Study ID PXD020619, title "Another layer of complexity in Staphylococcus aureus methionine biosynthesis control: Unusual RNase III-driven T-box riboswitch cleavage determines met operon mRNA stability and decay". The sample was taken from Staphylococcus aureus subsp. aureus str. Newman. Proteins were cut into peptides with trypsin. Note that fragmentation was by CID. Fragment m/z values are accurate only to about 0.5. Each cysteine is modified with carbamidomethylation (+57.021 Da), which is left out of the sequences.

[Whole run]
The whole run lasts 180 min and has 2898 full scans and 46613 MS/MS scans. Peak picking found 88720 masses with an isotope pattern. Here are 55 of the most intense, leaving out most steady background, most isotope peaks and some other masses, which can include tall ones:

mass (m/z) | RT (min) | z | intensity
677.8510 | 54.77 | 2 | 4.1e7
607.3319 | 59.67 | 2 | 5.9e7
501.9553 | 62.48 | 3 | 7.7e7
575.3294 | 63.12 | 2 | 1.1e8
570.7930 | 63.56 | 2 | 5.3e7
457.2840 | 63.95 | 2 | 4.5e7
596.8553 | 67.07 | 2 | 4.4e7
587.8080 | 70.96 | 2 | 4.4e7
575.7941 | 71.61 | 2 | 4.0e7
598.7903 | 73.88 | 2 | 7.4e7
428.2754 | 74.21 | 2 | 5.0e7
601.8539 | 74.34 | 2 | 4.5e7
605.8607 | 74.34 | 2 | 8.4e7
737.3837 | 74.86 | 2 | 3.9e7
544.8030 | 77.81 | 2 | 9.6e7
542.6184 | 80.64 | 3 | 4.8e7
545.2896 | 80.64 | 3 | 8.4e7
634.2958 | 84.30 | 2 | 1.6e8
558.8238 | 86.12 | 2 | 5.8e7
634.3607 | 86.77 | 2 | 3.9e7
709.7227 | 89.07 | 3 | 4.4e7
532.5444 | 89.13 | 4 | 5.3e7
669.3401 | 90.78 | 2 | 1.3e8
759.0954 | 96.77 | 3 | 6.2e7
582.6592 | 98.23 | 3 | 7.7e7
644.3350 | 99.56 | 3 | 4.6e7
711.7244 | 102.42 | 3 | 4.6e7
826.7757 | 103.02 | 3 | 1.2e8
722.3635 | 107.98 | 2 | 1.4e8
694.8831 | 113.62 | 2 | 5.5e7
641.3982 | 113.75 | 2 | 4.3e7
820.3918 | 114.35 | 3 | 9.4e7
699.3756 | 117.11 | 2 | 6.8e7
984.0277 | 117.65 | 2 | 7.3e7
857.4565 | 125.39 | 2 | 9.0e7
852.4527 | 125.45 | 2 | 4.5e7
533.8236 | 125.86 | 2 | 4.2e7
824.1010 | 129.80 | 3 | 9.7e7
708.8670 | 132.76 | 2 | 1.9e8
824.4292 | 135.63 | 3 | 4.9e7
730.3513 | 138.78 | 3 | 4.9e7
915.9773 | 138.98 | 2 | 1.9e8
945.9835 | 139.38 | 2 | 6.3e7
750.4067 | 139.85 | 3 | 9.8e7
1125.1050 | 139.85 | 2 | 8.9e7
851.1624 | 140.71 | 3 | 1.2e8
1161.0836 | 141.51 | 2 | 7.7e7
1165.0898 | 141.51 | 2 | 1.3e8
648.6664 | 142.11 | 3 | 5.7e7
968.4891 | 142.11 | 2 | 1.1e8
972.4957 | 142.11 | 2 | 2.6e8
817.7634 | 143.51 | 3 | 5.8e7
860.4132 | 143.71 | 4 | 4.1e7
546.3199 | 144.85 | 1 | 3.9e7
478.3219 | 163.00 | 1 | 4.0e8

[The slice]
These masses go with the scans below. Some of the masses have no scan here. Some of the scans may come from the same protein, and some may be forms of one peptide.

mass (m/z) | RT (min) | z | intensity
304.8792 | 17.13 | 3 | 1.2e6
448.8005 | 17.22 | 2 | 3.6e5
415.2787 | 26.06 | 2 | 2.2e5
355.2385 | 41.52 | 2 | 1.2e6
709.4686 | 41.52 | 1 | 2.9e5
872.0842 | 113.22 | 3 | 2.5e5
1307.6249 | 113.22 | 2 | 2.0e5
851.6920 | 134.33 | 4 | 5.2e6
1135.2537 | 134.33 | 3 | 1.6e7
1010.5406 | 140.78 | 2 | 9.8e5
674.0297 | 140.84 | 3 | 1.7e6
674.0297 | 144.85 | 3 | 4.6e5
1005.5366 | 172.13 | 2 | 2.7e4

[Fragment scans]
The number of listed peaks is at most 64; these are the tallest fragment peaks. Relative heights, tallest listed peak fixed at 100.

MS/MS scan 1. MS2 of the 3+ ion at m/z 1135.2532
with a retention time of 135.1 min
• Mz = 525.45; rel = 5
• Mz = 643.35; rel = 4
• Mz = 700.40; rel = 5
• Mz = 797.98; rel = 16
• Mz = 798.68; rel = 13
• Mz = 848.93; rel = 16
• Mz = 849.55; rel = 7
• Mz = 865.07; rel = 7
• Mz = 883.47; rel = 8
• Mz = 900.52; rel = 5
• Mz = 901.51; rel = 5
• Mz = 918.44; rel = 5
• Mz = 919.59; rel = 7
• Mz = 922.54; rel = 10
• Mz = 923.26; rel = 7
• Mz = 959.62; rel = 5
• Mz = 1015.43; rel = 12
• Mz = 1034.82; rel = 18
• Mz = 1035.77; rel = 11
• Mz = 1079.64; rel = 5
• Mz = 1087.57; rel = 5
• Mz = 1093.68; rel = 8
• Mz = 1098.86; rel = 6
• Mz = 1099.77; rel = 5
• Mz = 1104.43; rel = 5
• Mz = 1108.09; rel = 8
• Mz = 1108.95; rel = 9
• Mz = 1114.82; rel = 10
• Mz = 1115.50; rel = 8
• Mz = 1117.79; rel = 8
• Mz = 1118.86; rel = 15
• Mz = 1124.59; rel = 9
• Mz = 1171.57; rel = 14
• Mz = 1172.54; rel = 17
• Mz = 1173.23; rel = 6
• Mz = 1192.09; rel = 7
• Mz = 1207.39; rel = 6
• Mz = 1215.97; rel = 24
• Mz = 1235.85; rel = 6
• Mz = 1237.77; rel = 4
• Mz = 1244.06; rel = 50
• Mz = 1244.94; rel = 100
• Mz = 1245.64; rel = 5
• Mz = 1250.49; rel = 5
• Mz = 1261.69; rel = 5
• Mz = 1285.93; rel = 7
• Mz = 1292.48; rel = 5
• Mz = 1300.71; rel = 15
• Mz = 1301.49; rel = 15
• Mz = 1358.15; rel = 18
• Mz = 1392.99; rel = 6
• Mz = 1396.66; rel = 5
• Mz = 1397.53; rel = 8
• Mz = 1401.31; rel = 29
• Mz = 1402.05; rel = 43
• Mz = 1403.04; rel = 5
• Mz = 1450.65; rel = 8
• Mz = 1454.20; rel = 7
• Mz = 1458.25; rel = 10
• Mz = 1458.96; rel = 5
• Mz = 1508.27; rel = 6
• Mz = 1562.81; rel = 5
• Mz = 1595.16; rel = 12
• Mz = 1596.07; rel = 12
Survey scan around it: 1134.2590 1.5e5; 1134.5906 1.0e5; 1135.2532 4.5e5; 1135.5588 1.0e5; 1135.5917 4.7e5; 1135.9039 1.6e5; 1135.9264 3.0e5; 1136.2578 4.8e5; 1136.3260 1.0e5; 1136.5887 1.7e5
Top candidate: GATCTISNIGSAGGQWFTPVINHPEVAILGIGR[Label:13C(6)15N(4)] - 0.90
Protein: Dihydrolipoyllysine-residue acetyltransferase component of pyruvate dehydrogenase complex (pdhC, Q59821)
Ions assigned:
* 525.45 = y5
* 797.98 = y15 2+
* 848.93 = y16 2+
* 900.52 = b9-H2O
* 901.51 = b9-NH3
* 918.44 = b9
* 1015.43 = y18 2+
* 1034.82 = y10
* 1035.77 = y10 iso1
* 1171.57 = y22 2+ or y11
* 1244.06 = y24 2+
* 1285.93 = y12
* 1508.27 = y29 2+
* 1595.16 = y15
* 1596.07 = y15 iso1

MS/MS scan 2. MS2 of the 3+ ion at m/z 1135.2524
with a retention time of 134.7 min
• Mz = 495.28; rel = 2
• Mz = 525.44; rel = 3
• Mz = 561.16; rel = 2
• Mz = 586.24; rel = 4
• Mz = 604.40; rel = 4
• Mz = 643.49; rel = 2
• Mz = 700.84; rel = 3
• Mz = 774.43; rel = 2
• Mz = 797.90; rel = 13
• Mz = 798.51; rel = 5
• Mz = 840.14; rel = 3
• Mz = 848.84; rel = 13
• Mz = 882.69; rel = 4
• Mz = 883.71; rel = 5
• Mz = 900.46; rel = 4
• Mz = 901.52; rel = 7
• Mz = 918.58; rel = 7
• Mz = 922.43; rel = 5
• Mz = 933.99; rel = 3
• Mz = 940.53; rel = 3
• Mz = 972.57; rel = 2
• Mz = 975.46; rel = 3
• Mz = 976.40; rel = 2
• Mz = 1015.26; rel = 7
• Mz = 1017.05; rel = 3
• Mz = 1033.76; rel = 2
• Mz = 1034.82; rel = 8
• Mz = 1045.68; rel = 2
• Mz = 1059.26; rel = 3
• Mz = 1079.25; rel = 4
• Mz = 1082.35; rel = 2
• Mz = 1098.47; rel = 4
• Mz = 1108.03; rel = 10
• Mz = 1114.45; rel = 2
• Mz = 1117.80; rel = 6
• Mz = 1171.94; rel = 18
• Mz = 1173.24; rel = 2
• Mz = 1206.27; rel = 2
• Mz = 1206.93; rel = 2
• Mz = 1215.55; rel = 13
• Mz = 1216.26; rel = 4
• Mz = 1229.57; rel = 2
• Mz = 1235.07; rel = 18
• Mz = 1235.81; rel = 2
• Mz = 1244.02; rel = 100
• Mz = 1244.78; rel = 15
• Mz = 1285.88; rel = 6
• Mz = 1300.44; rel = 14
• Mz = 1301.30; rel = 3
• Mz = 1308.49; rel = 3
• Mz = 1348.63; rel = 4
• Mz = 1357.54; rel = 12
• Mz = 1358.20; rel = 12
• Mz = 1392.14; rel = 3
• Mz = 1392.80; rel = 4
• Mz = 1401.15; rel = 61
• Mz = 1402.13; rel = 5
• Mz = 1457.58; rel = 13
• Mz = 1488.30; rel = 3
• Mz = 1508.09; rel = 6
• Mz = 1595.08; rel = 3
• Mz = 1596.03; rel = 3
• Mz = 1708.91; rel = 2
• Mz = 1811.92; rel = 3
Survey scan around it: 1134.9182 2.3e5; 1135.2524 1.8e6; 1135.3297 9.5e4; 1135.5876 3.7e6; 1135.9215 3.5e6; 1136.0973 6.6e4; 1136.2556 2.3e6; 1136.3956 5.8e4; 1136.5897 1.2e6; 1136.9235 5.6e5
Same precursor as scan 1 and at about the same time. Recurring here: that scan's y10, y12, y15, y15 2+, y16 2+, y18 2+, y24 2+ and y29 2+.
Top candidate: GATCTISNIGSAGGQWFTPVINHPEVAILGIGR[Label:13C(6)15N(4)] - 0.99
Protein: Dihydrolipoyllysine-residue acetyltransferase component of pyruvate dehydrogenase complex (pdhC, Q59821)
Ions assigned:
* 525.44 = y5
* 604.40 = b6
* 643.49 = y12 2+
* 797.90 = y15 2+
* 848.84 = y16 2+
* 900.46 = b9-H2O
* 901.52 = b9-NH3
* 918.58 = b9
* 922.43 = y17 2+
* 975.46 = b10
* 976.40 = b10 iso1
* 1015.26 = y18 2+
* 1034.82 = y10
* 1045.68 = b11-NH3
* 1079.25 = y19 2+
* 1108.03 = y20 2+
* 1171.94 = y11 or y22 2+
* 1215.55 = y23 2+
* 1235.07 = y24-H2O 2+
* 1244.02 = y24 2+
* 1285.88 = y12
* 1300.44 = y25 2+
* 1357.54 = y26 2+
* 1401.15 = y27 2+
* 1457.58 = y28 2+
* 1508.09 = y29 2+
* 1595.08 = y15
* 1596.03 = y15 iso1
* 1708.91 = b17

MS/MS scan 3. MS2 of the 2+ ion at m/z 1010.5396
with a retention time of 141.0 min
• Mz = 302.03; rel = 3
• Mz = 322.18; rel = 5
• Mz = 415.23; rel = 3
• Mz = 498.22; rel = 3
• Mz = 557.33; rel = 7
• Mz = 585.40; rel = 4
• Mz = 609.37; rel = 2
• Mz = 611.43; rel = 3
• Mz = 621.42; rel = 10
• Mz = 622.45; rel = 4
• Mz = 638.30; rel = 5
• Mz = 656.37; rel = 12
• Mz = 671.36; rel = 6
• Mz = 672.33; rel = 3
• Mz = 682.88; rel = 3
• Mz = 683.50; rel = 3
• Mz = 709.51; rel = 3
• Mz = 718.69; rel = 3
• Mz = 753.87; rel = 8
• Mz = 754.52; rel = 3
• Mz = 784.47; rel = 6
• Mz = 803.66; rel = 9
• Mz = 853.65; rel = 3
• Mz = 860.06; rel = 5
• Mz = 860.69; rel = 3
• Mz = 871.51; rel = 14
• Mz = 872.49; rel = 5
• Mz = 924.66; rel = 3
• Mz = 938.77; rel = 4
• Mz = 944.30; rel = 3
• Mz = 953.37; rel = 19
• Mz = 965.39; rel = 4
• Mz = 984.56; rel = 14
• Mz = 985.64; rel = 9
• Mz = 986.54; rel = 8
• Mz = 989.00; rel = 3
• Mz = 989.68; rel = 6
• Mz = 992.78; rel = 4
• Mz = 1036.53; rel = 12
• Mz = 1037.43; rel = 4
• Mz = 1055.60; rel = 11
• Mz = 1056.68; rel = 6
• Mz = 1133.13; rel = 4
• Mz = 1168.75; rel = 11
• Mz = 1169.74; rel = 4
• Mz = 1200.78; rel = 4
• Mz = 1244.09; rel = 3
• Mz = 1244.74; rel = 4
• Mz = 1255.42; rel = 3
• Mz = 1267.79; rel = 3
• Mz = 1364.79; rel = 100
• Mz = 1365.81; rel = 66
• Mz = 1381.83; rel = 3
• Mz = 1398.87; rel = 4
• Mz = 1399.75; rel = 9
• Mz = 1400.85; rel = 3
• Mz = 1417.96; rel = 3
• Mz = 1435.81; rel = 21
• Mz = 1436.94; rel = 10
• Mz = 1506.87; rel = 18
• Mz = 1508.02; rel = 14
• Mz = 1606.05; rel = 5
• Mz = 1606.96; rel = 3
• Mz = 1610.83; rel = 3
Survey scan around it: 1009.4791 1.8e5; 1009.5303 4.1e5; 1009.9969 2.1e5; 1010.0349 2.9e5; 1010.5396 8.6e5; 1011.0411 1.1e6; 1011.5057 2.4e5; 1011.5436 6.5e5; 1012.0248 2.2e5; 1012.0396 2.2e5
Top candidate: DGEIVAAPVLALSLSFDHR[Label:13C(6)15N(4)] - 0.99
Protein: Dihydrolipoyllysine-residue acetyltransferase component of pyruvate dehydrogenase complex (pdhC, Q59821)
Ions assigned:
* 302.03 = b3
* 322.18 = y2
* 415.23 = b4
* 557.33 = a6
* 585.40 = b6
* 638.30 = b7-H2O
* 656.37 = b7
* 671.36 = y5
* 672.33 = y5 iso1
* 682.88 = y12 2+
* 784.47 = y6
* 803.66 = y15 2+
* 860.06 = y16 2+
* 871.51 = y7
* 872.49 = y7 iso1
* 924.66 = y17 2+
* 953.37 = y18 2+
* 984.56 = y8
* 985.64 = y8 iso1
* 1036.53 = b11
* 1037.43 = b11 iso1
* 1055.60 = y9
* 1056.68 = y9 iso1
* 1168.75 = y10
* 1169.74 = y10 iso1
* 1267.79 = y11
* 1364.79 = y12
* 1365.81 = y12 iso1
* 1417.96 = y13-H2O
* 1435.81 = y13
* 1506.87 = y14
* 1508.02 = y14 iso1
* 1606.05 = y15
* 1606.96 = y15 iso1

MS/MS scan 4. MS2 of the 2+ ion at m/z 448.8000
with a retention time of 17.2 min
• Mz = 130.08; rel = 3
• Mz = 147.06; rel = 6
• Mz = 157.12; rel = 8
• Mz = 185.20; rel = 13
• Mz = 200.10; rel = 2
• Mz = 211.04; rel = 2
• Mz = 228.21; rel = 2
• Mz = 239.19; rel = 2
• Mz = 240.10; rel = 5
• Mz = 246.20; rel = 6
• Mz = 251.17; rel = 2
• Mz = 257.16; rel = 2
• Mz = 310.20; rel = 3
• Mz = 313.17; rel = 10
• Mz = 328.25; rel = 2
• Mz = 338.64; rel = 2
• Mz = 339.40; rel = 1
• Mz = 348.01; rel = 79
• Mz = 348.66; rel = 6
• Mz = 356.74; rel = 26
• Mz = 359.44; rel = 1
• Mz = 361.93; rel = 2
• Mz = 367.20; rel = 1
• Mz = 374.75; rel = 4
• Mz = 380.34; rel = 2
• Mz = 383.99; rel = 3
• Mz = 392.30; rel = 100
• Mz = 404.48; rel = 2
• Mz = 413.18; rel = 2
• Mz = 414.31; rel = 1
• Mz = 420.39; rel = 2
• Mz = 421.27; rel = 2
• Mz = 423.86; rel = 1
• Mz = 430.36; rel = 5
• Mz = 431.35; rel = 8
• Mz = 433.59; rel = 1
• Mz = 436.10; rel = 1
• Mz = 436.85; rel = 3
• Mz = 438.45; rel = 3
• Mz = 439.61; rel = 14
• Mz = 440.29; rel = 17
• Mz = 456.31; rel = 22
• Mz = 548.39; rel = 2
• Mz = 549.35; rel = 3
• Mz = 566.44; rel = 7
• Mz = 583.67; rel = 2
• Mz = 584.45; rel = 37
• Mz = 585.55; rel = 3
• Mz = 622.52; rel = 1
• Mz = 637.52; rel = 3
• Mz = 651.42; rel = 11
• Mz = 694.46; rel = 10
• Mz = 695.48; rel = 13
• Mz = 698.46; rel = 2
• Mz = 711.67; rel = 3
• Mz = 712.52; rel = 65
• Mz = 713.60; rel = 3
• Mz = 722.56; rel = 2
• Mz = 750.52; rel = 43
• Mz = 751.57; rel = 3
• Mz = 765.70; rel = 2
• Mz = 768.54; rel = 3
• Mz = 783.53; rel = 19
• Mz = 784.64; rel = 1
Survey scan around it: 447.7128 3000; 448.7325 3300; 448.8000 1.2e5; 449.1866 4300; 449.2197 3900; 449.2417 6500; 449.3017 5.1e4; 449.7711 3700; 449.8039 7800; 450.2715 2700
Top candidate: IAQKPIVK - 0.99
Protein: Dihydrolipoyllysine-residue acetyltransferase component of pyruvate dehydrogenase complex (pdhC, Q59821)
Ions assigned:
* 130.08 = y1-NH3
* 147.06 = y1
* 157.12 = a2
* 185.20 = b2
* 246.20 = y2
* 313.17 = b3
* 356.74 = y6 2+
* 392.30 = y7 2+
* 439.61 = p-H2O 2+
* 456.31 = y4
* 566.44 = y5-H2O
* 584.45 = y5
* 585.55 = y5 iso1
* 651.42 = b6
* 694.46 = y6-H2O
* 695.48 = y6-NH3
* 712.52 = y6
* 713.60 = y6 iso1
* 722.56 = a7
* 750.52 = b7
* 751.57 = b7 iso1
* 783.53 = y7
* 784.64 = y7 iso1

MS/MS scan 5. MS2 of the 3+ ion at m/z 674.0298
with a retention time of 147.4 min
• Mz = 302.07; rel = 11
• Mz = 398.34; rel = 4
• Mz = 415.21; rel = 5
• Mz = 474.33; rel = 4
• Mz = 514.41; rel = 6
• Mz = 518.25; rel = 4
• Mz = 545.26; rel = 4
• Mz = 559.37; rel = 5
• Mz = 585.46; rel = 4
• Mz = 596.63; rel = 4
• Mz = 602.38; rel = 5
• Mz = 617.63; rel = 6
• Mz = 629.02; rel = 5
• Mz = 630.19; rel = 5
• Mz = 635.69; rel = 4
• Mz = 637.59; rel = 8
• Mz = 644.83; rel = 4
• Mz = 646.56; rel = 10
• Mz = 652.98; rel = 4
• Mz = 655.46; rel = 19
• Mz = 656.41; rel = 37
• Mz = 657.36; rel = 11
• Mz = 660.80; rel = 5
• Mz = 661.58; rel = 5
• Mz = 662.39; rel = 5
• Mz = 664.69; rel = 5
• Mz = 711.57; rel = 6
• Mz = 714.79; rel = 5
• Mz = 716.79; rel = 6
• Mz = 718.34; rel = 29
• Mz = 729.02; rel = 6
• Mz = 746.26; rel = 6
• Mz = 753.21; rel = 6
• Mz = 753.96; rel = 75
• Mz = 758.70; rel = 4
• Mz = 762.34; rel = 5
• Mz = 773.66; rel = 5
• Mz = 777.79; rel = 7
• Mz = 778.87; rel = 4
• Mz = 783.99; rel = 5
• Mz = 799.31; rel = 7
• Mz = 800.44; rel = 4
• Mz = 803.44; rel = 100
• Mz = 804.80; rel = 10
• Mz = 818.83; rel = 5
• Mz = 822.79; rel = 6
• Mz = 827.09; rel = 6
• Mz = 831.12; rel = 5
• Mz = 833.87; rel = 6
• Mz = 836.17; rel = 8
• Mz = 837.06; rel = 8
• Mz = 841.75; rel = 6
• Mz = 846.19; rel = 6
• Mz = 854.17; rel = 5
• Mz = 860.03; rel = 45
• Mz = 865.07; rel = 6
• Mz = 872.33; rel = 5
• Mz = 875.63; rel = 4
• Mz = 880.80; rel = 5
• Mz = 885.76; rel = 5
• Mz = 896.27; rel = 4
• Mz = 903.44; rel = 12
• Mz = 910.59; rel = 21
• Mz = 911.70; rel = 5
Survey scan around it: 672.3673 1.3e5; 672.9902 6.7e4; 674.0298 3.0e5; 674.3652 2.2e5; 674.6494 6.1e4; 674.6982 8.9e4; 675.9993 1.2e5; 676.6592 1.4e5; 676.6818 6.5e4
The same neutral mass as scan 3, in a different charge state, but 6 min later. Recurring here: that scan's b3, b4, b7, y15 2+ and y16 2+.
Top candidate: DGEIVAAPVLALSLSFDHR[Label:13C(6)15N(4)] - 0.80; alternatively anything else - 0.20
Protein: Dihydrolipoyllysine-residue acetyltransferase component of pyruvate dehydrogenase complex (pdhC, Q59821), if the peptide is right
Ions assigned:
* 302.07 = b3
* 415.21 = b4
* 656.41 = b7
* 657.36 = b7 iso1
* 718.34 = y13 2+
* 753.96 = y14 2+
* 803.44 = y15 2+
* 860.03 = y16 2+

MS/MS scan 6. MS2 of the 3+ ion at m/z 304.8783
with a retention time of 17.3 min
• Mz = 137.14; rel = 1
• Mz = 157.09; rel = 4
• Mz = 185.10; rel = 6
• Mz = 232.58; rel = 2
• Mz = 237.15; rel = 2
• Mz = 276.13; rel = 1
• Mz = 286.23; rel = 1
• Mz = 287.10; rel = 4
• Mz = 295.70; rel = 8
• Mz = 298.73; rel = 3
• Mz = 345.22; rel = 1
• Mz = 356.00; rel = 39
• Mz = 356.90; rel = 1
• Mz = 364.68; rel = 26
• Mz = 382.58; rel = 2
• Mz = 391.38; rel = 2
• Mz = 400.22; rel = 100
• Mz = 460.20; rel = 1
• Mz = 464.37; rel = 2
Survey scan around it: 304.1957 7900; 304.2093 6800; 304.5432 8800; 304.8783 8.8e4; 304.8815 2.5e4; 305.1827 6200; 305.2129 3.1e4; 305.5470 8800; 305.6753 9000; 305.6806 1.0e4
Compared with scan 4, the neutral mass is about 16.03 Da heavier. Recurring here: that scan's b2. Shifted by that mass, divided by the ion's charge: scan 4's y6 2+ to 364.68, y7 2+ to 400.22.
Top candidate: IAQK[Label:13C(6)15N(2)]PIVK[Label:13C(6)15N(2)] - 0.75; alternatively anything else - 0.25
Protein: Dihydrolipoyllysine-residue acetyltransferase component of pyruvate dehydrogenase complex (pdhC, Q59821), if the peptide is right
Ions assigned:
* 185.10 = b2
* 237.15 = y2-NH3
* 364.68 = y6 2+
* 391.38 = y7-H2O 2+
* 400.22 = y7 2+
* 464.37 = y4

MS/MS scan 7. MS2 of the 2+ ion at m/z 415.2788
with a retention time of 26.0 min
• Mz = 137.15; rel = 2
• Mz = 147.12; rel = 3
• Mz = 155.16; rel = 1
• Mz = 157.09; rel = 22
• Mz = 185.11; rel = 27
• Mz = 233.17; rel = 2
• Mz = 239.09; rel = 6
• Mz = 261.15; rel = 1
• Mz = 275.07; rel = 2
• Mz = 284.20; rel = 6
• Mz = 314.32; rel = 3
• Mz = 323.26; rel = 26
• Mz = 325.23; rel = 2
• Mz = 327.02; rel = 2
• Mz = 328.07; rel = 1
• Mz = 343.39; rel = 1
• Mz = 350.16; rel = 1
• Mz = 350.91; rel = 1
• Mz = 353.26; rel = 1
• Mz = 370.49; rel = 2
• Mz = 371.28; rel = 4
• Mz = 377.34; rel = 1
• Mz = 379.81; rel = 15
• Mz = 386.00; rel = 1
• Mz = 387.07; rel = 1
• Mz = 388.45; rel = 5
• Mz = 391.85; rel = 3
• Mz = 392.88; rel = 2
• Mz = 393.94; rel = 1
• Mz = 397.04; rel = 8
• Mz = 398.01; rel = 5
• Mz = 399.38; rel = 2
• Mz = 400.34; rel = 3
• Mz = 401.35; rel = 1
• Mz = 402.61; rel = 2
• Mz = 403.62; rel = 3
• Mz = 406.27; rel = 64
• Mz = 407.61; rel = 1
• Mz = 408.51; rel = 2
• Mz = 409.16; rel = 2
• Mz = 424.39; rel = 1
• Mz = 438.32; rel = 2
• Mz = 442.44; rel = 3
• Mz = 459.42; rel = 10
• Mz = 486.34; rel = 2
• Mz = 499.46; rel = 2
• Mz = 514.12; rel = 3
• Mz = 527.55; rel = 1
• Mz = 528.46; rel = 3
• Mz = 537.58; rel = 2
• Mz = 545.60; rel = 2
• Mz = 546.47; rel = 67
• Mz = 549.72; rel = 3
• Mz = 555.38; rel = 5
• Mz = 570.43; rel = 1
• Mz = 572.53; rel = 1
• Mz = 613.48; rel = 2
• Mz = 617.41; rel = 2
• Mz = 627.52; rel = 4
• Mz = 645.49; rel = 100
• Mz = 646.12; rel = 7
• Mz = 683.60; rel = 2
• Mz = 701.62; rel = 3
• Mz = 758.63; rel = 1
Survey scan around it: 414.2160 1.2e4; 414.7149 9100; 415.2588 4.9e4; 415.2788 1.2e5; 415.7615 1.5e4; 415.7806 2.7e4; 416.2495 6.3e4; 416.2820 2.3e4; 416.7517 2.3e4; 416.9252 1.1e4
Top candidate: ALVSALKK - 0.99
Protein: Dihydrolipoyllysine-residue acetyltransferase component of pyruvate dehydrogenase complex (pdhC, Q59821)
Ions assigned:
* 147.12 = y1
* 157.09 = a2
* 185.11 = b2
* 284.20 = b3
* 323.26 = y6 2+
* 379.81 = y7 2+
* 388.45 = y3
* 406.27 = p-H2O 2+
* 459.42 = y4
* 528.46 = y5-H2O
* 546.47 = y5
* 555.38 = b6
* 627.52 = y6-H2O
* 645.49 = y6

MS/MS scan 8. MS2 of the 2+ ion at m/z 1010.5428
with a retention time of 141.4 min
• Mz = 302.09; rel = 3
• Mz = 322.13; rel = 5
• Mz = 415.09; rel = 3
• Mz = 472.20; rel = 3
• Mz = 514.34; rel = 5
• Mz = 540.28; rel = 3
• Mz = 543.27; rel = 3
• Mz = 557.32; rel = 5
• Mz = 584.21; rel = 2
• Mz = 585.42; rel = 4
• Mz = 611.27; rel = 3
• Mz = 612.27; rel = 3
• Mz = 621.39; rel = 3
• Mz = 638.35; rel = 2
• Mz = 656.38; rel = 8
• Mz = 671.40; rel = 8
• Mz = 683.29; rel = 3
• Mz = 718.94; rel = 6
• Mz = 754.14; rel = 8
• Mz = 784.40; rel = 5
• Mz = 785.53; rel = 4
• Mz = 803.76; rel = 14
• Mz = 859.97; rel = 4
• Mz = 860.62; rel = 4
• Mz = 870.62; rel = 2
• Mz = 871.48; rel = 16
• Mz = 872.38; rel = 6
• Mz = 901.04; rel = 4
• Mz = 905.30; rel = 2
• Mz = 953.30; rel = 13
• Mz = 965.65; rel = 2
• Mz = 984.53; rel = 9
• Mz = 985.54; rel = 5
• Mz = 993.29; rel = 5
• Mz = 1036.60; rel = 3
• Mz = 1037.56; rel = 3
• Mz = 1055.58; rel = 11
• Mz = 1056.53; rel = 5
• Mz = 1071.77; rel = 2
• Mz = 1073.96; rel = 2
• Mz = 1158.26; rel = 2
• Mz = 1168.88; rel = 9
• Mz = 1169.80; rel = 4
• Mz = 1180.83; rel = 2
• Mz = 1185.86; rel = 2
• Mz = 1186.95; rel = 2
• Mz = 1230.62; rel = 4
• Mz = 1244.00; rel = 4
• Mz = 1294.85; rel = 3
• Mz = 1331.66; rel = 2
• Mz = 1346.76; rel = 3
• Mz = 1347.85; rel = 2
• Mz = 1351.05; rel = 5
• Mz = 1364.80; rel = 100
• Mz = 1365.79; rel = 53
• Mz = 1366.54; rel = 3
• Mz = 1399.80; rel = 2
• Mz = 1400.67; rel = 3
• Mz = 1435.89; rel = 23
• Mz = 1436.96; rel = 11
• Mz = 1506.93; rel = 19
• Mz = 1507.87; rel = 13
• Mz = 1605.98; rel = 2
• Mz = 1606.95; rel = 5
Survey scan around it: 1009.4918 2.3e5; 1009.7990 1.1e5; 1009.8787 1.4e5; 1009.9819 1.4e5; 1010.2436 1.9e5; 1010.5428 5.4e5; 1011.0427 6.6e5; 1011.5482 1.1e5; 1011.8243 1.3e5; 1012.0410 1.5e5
The same precursor as scan 3 and at about the same time. Recurring here: scan 3's y9, y10, y12, y13, y14, y15, y15 2+ and y18 2+.
Top candidate: DGEIVAAPVLALSLSFDHR[Label:13C(6)15N(4)] - 0.99
Protein: Dihydrolipoyllysine-residue acetyltransferase component of pyruvate dehydrogenase complex (pdhC, Q59821)
Ions assigned:
* 302.09 = b3
* 322.13 = y2
* 514.34 = b5
* 557.32 = a6
* 584.21 = y4
* 585.42 = b6
* 638.35 = b7-H2O
* 656.38 = b7
* 671.40 = y5
* 754.14 = y14 2+
* 784.40 = y6
* 803.76 = y15 2+
* 871.48 = y7
* 872.38 = y7 iso1
* 953.30 = y18 2+
* 965.65 = b10
* 984.53 = y8
* 985.54 = y8 iso1
* 1036.60 = b11
* 1037.56 = y9-H2O
* 1055.58 = y9
* 1056.53 = y9 iso1
* 1168.88 = y10
* 1169.80 = y10 iso1
* 1346.76 = y12-H2O
* 1364.80 = y12
* 1365.79 = y12 iso1
* 1435.89 = y13
* 1506.93 = y14
* 1507.87 = y14 iso1
* 1605.98 = y15

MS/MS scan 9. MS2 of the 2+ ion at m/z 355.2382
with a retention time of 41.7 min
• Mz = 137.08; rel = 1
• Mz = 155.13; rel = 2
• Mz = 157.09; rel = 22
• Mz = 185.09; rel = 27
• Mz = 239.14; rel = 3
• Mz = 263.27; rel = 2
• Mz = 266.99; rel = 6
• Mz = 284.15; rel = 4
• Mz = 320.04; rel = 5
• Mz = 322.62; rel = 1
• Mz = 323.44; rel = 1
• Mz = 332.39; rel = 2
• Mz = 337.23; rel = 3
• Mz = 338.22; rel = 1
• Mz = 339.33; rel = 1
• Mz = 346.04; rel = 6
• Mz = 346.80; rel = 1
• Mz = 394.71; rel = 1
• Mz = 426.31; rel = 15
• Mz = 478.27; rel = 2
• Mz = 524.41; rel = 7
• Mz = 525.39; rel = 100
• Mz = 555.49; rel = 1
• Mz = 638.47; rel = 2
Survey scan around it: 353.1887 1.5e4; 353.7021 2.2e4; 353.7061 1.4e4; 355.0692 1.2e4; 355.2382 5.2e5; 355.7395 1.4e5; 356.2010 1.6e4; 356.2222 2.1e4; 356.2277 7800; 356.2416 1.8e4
Compared with scan 7, this peptide measures about 120.08 Da lighter. Shared peaks include scan 7's b2 and b3. Moved by the same mass, divided by the ion's charge: that scan's y5 to 426.31 (y4 here), y6 to 525.39 (y5 here), y7 2+ to 320.04 (y6 2+ here).
Top candidate: ALVSALK[Label:13C(6)15N(2)] - 0.99
Protein: Dihydrolipoyllysine-residue acetyltransferase component of pyruvate dehydrogenase complex (pdhC, Q59821)
Ions assigned:
* 155.13 = y1
* 157.09 = a2
* 185.09 = b2
* 284.15 = b3
* 320.04 = y6 2+
* 426.31 = y4
* 525.39 = y5
* 638.47 = y6

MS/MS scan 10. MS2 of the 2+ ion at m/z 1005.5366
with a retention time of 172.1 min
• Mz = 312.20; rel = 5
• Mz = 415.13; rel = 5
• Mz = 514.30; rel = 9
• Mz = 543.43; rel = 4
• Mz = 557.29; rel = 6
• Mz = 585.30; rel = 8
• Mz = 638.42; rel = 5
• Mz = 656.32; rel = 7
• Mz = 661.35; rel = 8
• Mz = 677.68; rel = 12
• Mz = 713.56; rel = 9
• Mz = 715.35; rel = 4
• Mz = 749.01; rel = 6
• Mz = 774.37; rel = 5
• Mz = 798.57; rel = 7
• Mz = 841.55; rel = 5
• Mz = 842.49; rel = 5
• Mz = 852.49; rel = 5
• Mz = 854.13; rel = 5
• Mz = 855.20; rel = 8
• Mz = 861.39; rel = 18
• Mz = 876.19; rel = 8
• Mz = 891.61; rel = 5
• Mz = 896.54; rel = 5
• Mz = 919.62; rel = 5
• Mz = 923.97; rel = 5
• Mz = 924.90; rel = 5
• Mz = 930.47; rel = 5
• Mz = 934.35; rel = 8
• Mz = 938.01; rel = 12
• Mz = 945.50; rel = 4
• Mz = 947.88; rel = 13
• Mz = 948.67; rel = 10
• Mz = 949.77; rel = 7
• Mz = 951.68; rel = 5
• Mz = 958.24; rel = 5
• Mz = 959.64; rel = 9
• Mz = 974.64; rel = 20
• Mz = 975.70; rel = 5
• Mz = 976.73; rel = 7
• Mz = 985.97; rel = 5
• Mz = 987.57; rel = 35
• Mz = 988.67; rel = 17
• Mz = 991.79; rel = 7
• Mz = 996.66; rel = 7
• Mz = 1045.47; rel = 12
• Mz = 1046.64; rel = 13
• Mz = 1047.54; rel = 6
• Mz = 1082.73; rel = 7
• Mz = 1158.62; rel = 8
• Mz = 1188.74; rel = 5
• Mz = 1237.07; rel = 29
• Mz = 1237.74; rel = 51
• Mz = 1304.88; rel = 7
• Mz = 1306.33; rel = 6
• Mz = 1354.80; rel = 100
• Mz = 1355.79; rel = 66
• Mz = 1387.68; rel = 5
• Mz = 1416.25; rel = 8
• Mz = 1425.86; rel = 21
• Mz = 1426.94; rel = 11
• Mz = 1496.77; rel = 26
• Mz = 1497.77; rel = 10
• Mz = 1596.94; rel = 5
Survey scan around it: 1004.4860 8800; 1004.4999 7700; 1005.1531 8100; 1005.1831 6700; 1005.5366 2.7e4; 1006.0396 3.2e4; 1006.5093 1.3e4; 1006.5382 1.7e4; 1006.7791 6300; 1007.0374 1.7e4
Compared with scan 3, the neutral mass is about 10.01 Da lighter. The peaks in common include that scan's b4, b6 and b7. Moved by the same mass: that scan's y2 to 312.20, y5 to 661.35, y6 to 774.37, y7 to 861.39, y8 to 974.64.
Top candidate: DGEIVAAPVLALSLSFDHR - 0.99
Protein: Dihydrolipoyllysine-residue acetyltransferase component of pyruvate dehydrogenase complex (pdhC, Q59821)
Ions assigned:
* 312.20 = y2
* 415.13 = b4
* 514.30 = b5
* 585.30 = b6
* 638.42 = b7-H2O
* 656.32 = b7
* 661.35 = y5
* 713.56 = y13 2+
* 749.01 = y14 2+
* 774.37 = y6
* 798.57 = y15 2+
* 852.49 = b9
* 855.20 = y16 2+
* 861.39 = y7
* 919.62 = y17 2+
* 974.64 = y8
* 975.70 = y8 iso1
* 996.66 = p-H2O 2+
* 1045.47 = y9
* 1158.62 = y10
* 1354.80 = y12
* 1355.79 = y12 iso1
* 1425.86 = y13
* 1426.94 = y13 iso1
* 1496.77 = y14
* 1497.77 = y14 iso1

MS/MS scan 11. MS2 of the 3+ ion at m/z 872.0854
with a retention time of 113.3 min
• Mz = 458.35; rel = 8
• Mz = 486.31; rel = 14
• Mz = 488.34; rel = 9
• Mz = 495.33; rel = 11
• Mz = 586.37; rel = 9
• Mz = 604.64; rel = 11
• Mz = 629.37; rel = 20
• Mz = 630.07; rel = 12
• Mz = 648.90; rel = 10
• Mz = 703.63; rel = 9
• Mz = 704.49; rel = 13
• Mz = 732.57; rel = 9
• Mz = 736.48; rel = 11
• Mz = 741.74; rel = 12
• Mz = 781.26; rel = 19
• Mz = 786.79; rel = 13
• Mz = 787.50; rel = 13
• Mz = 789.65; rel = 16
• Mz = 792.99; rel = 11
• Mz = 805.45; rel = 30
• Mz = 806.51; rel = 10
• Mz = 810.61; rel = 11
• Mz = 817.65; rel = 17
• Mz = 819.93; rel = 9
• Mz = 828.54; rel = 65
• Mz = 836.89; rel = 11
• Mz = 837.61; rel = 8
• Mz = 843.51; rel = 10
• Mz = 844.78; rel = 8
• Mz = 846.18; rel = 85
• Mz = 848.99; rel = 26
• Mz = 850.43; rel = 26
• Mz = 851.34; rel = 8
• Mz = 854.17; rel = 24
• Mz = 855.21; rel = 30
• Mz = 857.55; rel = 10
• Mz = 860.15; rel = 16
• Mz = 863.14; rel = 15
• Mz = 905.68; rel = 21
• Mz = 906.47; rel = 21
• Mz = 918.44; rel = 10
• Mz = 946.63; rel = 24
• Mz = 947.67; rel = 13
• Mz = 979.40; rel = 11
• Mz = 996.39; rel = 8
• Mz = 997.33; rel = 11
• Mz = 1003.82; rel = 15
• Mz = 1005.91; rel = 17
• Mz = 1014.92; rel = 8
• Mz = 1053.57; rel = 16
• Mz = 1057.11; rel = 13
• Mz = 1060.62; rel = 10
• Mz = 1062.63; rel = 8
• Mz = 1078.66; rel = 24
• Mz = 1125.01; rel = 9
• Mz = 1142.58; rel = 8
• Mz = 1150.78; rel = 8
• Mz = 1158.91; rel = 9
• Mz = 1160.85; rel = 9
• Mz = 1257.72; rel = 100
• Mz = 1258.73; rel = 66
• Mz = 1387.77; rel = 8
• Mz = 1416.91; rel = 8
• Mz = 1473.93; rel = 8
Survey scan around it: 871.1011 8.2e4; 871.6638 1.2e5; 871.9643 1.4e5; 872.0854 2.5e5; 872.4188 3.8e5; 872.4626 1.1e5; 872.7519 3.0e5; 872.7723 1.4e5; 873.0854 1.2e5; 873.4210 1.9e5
Compared with scan 2, this peptide measures about 789.50 Da lighter. The peaks in common include that scan's b9. Shifted by that mass, divided by the ion's charge: scan 2's y24 2+ to 848.99 (y16 2+ here), y27 2+ to 1005.91 (y19 2+ here).
Top candidate: GATCTISNIGSAGGQWFTPVINHPE - 0.90
Protein: Dihydrolipoyllysine-residue acetyltransferase component of pyruvate dehydrogenase complex (pdhC, Q59821)
Ions assigned:
* 586.37 = b6-H2O
* 741.74 = y13 2+
* 781.26 = b16 2+
* 787.50 = y7-H2O or b8-H2O
* 805.45 = y7 or b8
* 846.18 = b17-H2O 2+
* 848.99 = y16 2+
* 855.21 = b17 2+
* 905.68 = y17 2+ or b18 2+
* 918.44 = b9
* 1003.82 = b20 2+
* 1005.91 = y19 2+
* 1053.57 = y9
* 1062.63 = y20 2+ or b11

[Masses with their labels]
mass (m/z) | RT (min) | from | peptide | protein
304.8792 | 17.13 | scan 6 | IAQK[Label:13C(6)15N(2)]PIVK[Label:13C(6)15N(2)] (uncertain) | pdhC, if the peptide is right
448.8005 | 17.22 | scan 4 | IAQKPIVK | pdhC
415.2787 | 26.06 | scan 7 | ALVSALKK | pdhC
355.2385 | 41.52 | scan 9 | ALVSALK[Label:13C(6)15N(2)] | pdhC
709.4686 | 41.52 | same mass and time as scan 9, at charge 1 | ALVSALK[Label:13C(6)15N(2)] | pdhC
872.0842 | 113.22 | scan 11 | GATCTISNIGSAGGQWFTPVINHPE | pdhC
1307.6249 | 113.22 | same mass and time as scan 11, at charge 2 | GATCTISNIGSAGGQWFTPVINHPE | pdhC
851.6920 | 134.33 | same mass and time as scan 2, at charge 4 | GATCTISNIGSAGGQWFTPVINHPEVAILGIGR[Label:13C(6)15N(4)] | pdhC
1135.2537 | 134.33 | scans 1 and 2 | GATCTISNIGSAGGQWFTPVINHPEVAILGIGR[Label:13C(6)15N(4)] | pdhC
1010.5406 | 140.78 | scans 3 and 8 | DGEIVAAPVLALSLSFDHR[Label:13C(6)15N(4)] | pdhC
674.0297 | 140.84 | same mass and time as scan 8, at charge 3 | DGEIVAAPVLALSLSFDHR[Label:13C(6)15N(4)] | pdhC
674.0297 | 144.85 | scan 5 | DGEIVAAPVLALSLSFDHR[Label:13C(6)15N(4)] (uncertain) | pdhC, if the peptide is right
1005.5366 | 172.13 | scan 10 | DGEIVAAPVLALSLSFDHR | pdhC

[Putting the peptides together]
- Scans 1, 2, 3, 4, 7, 8, 9, 10 and 11: 6 peptides of Dihydrolipoyllysine-residue acetyltransferase component of pyruvate dehydrogenase complex (pdhC, Q59821). These scans cover residues 264-271 and 343-402 of its 430 residues. Scans 5 and 6 may belong here too.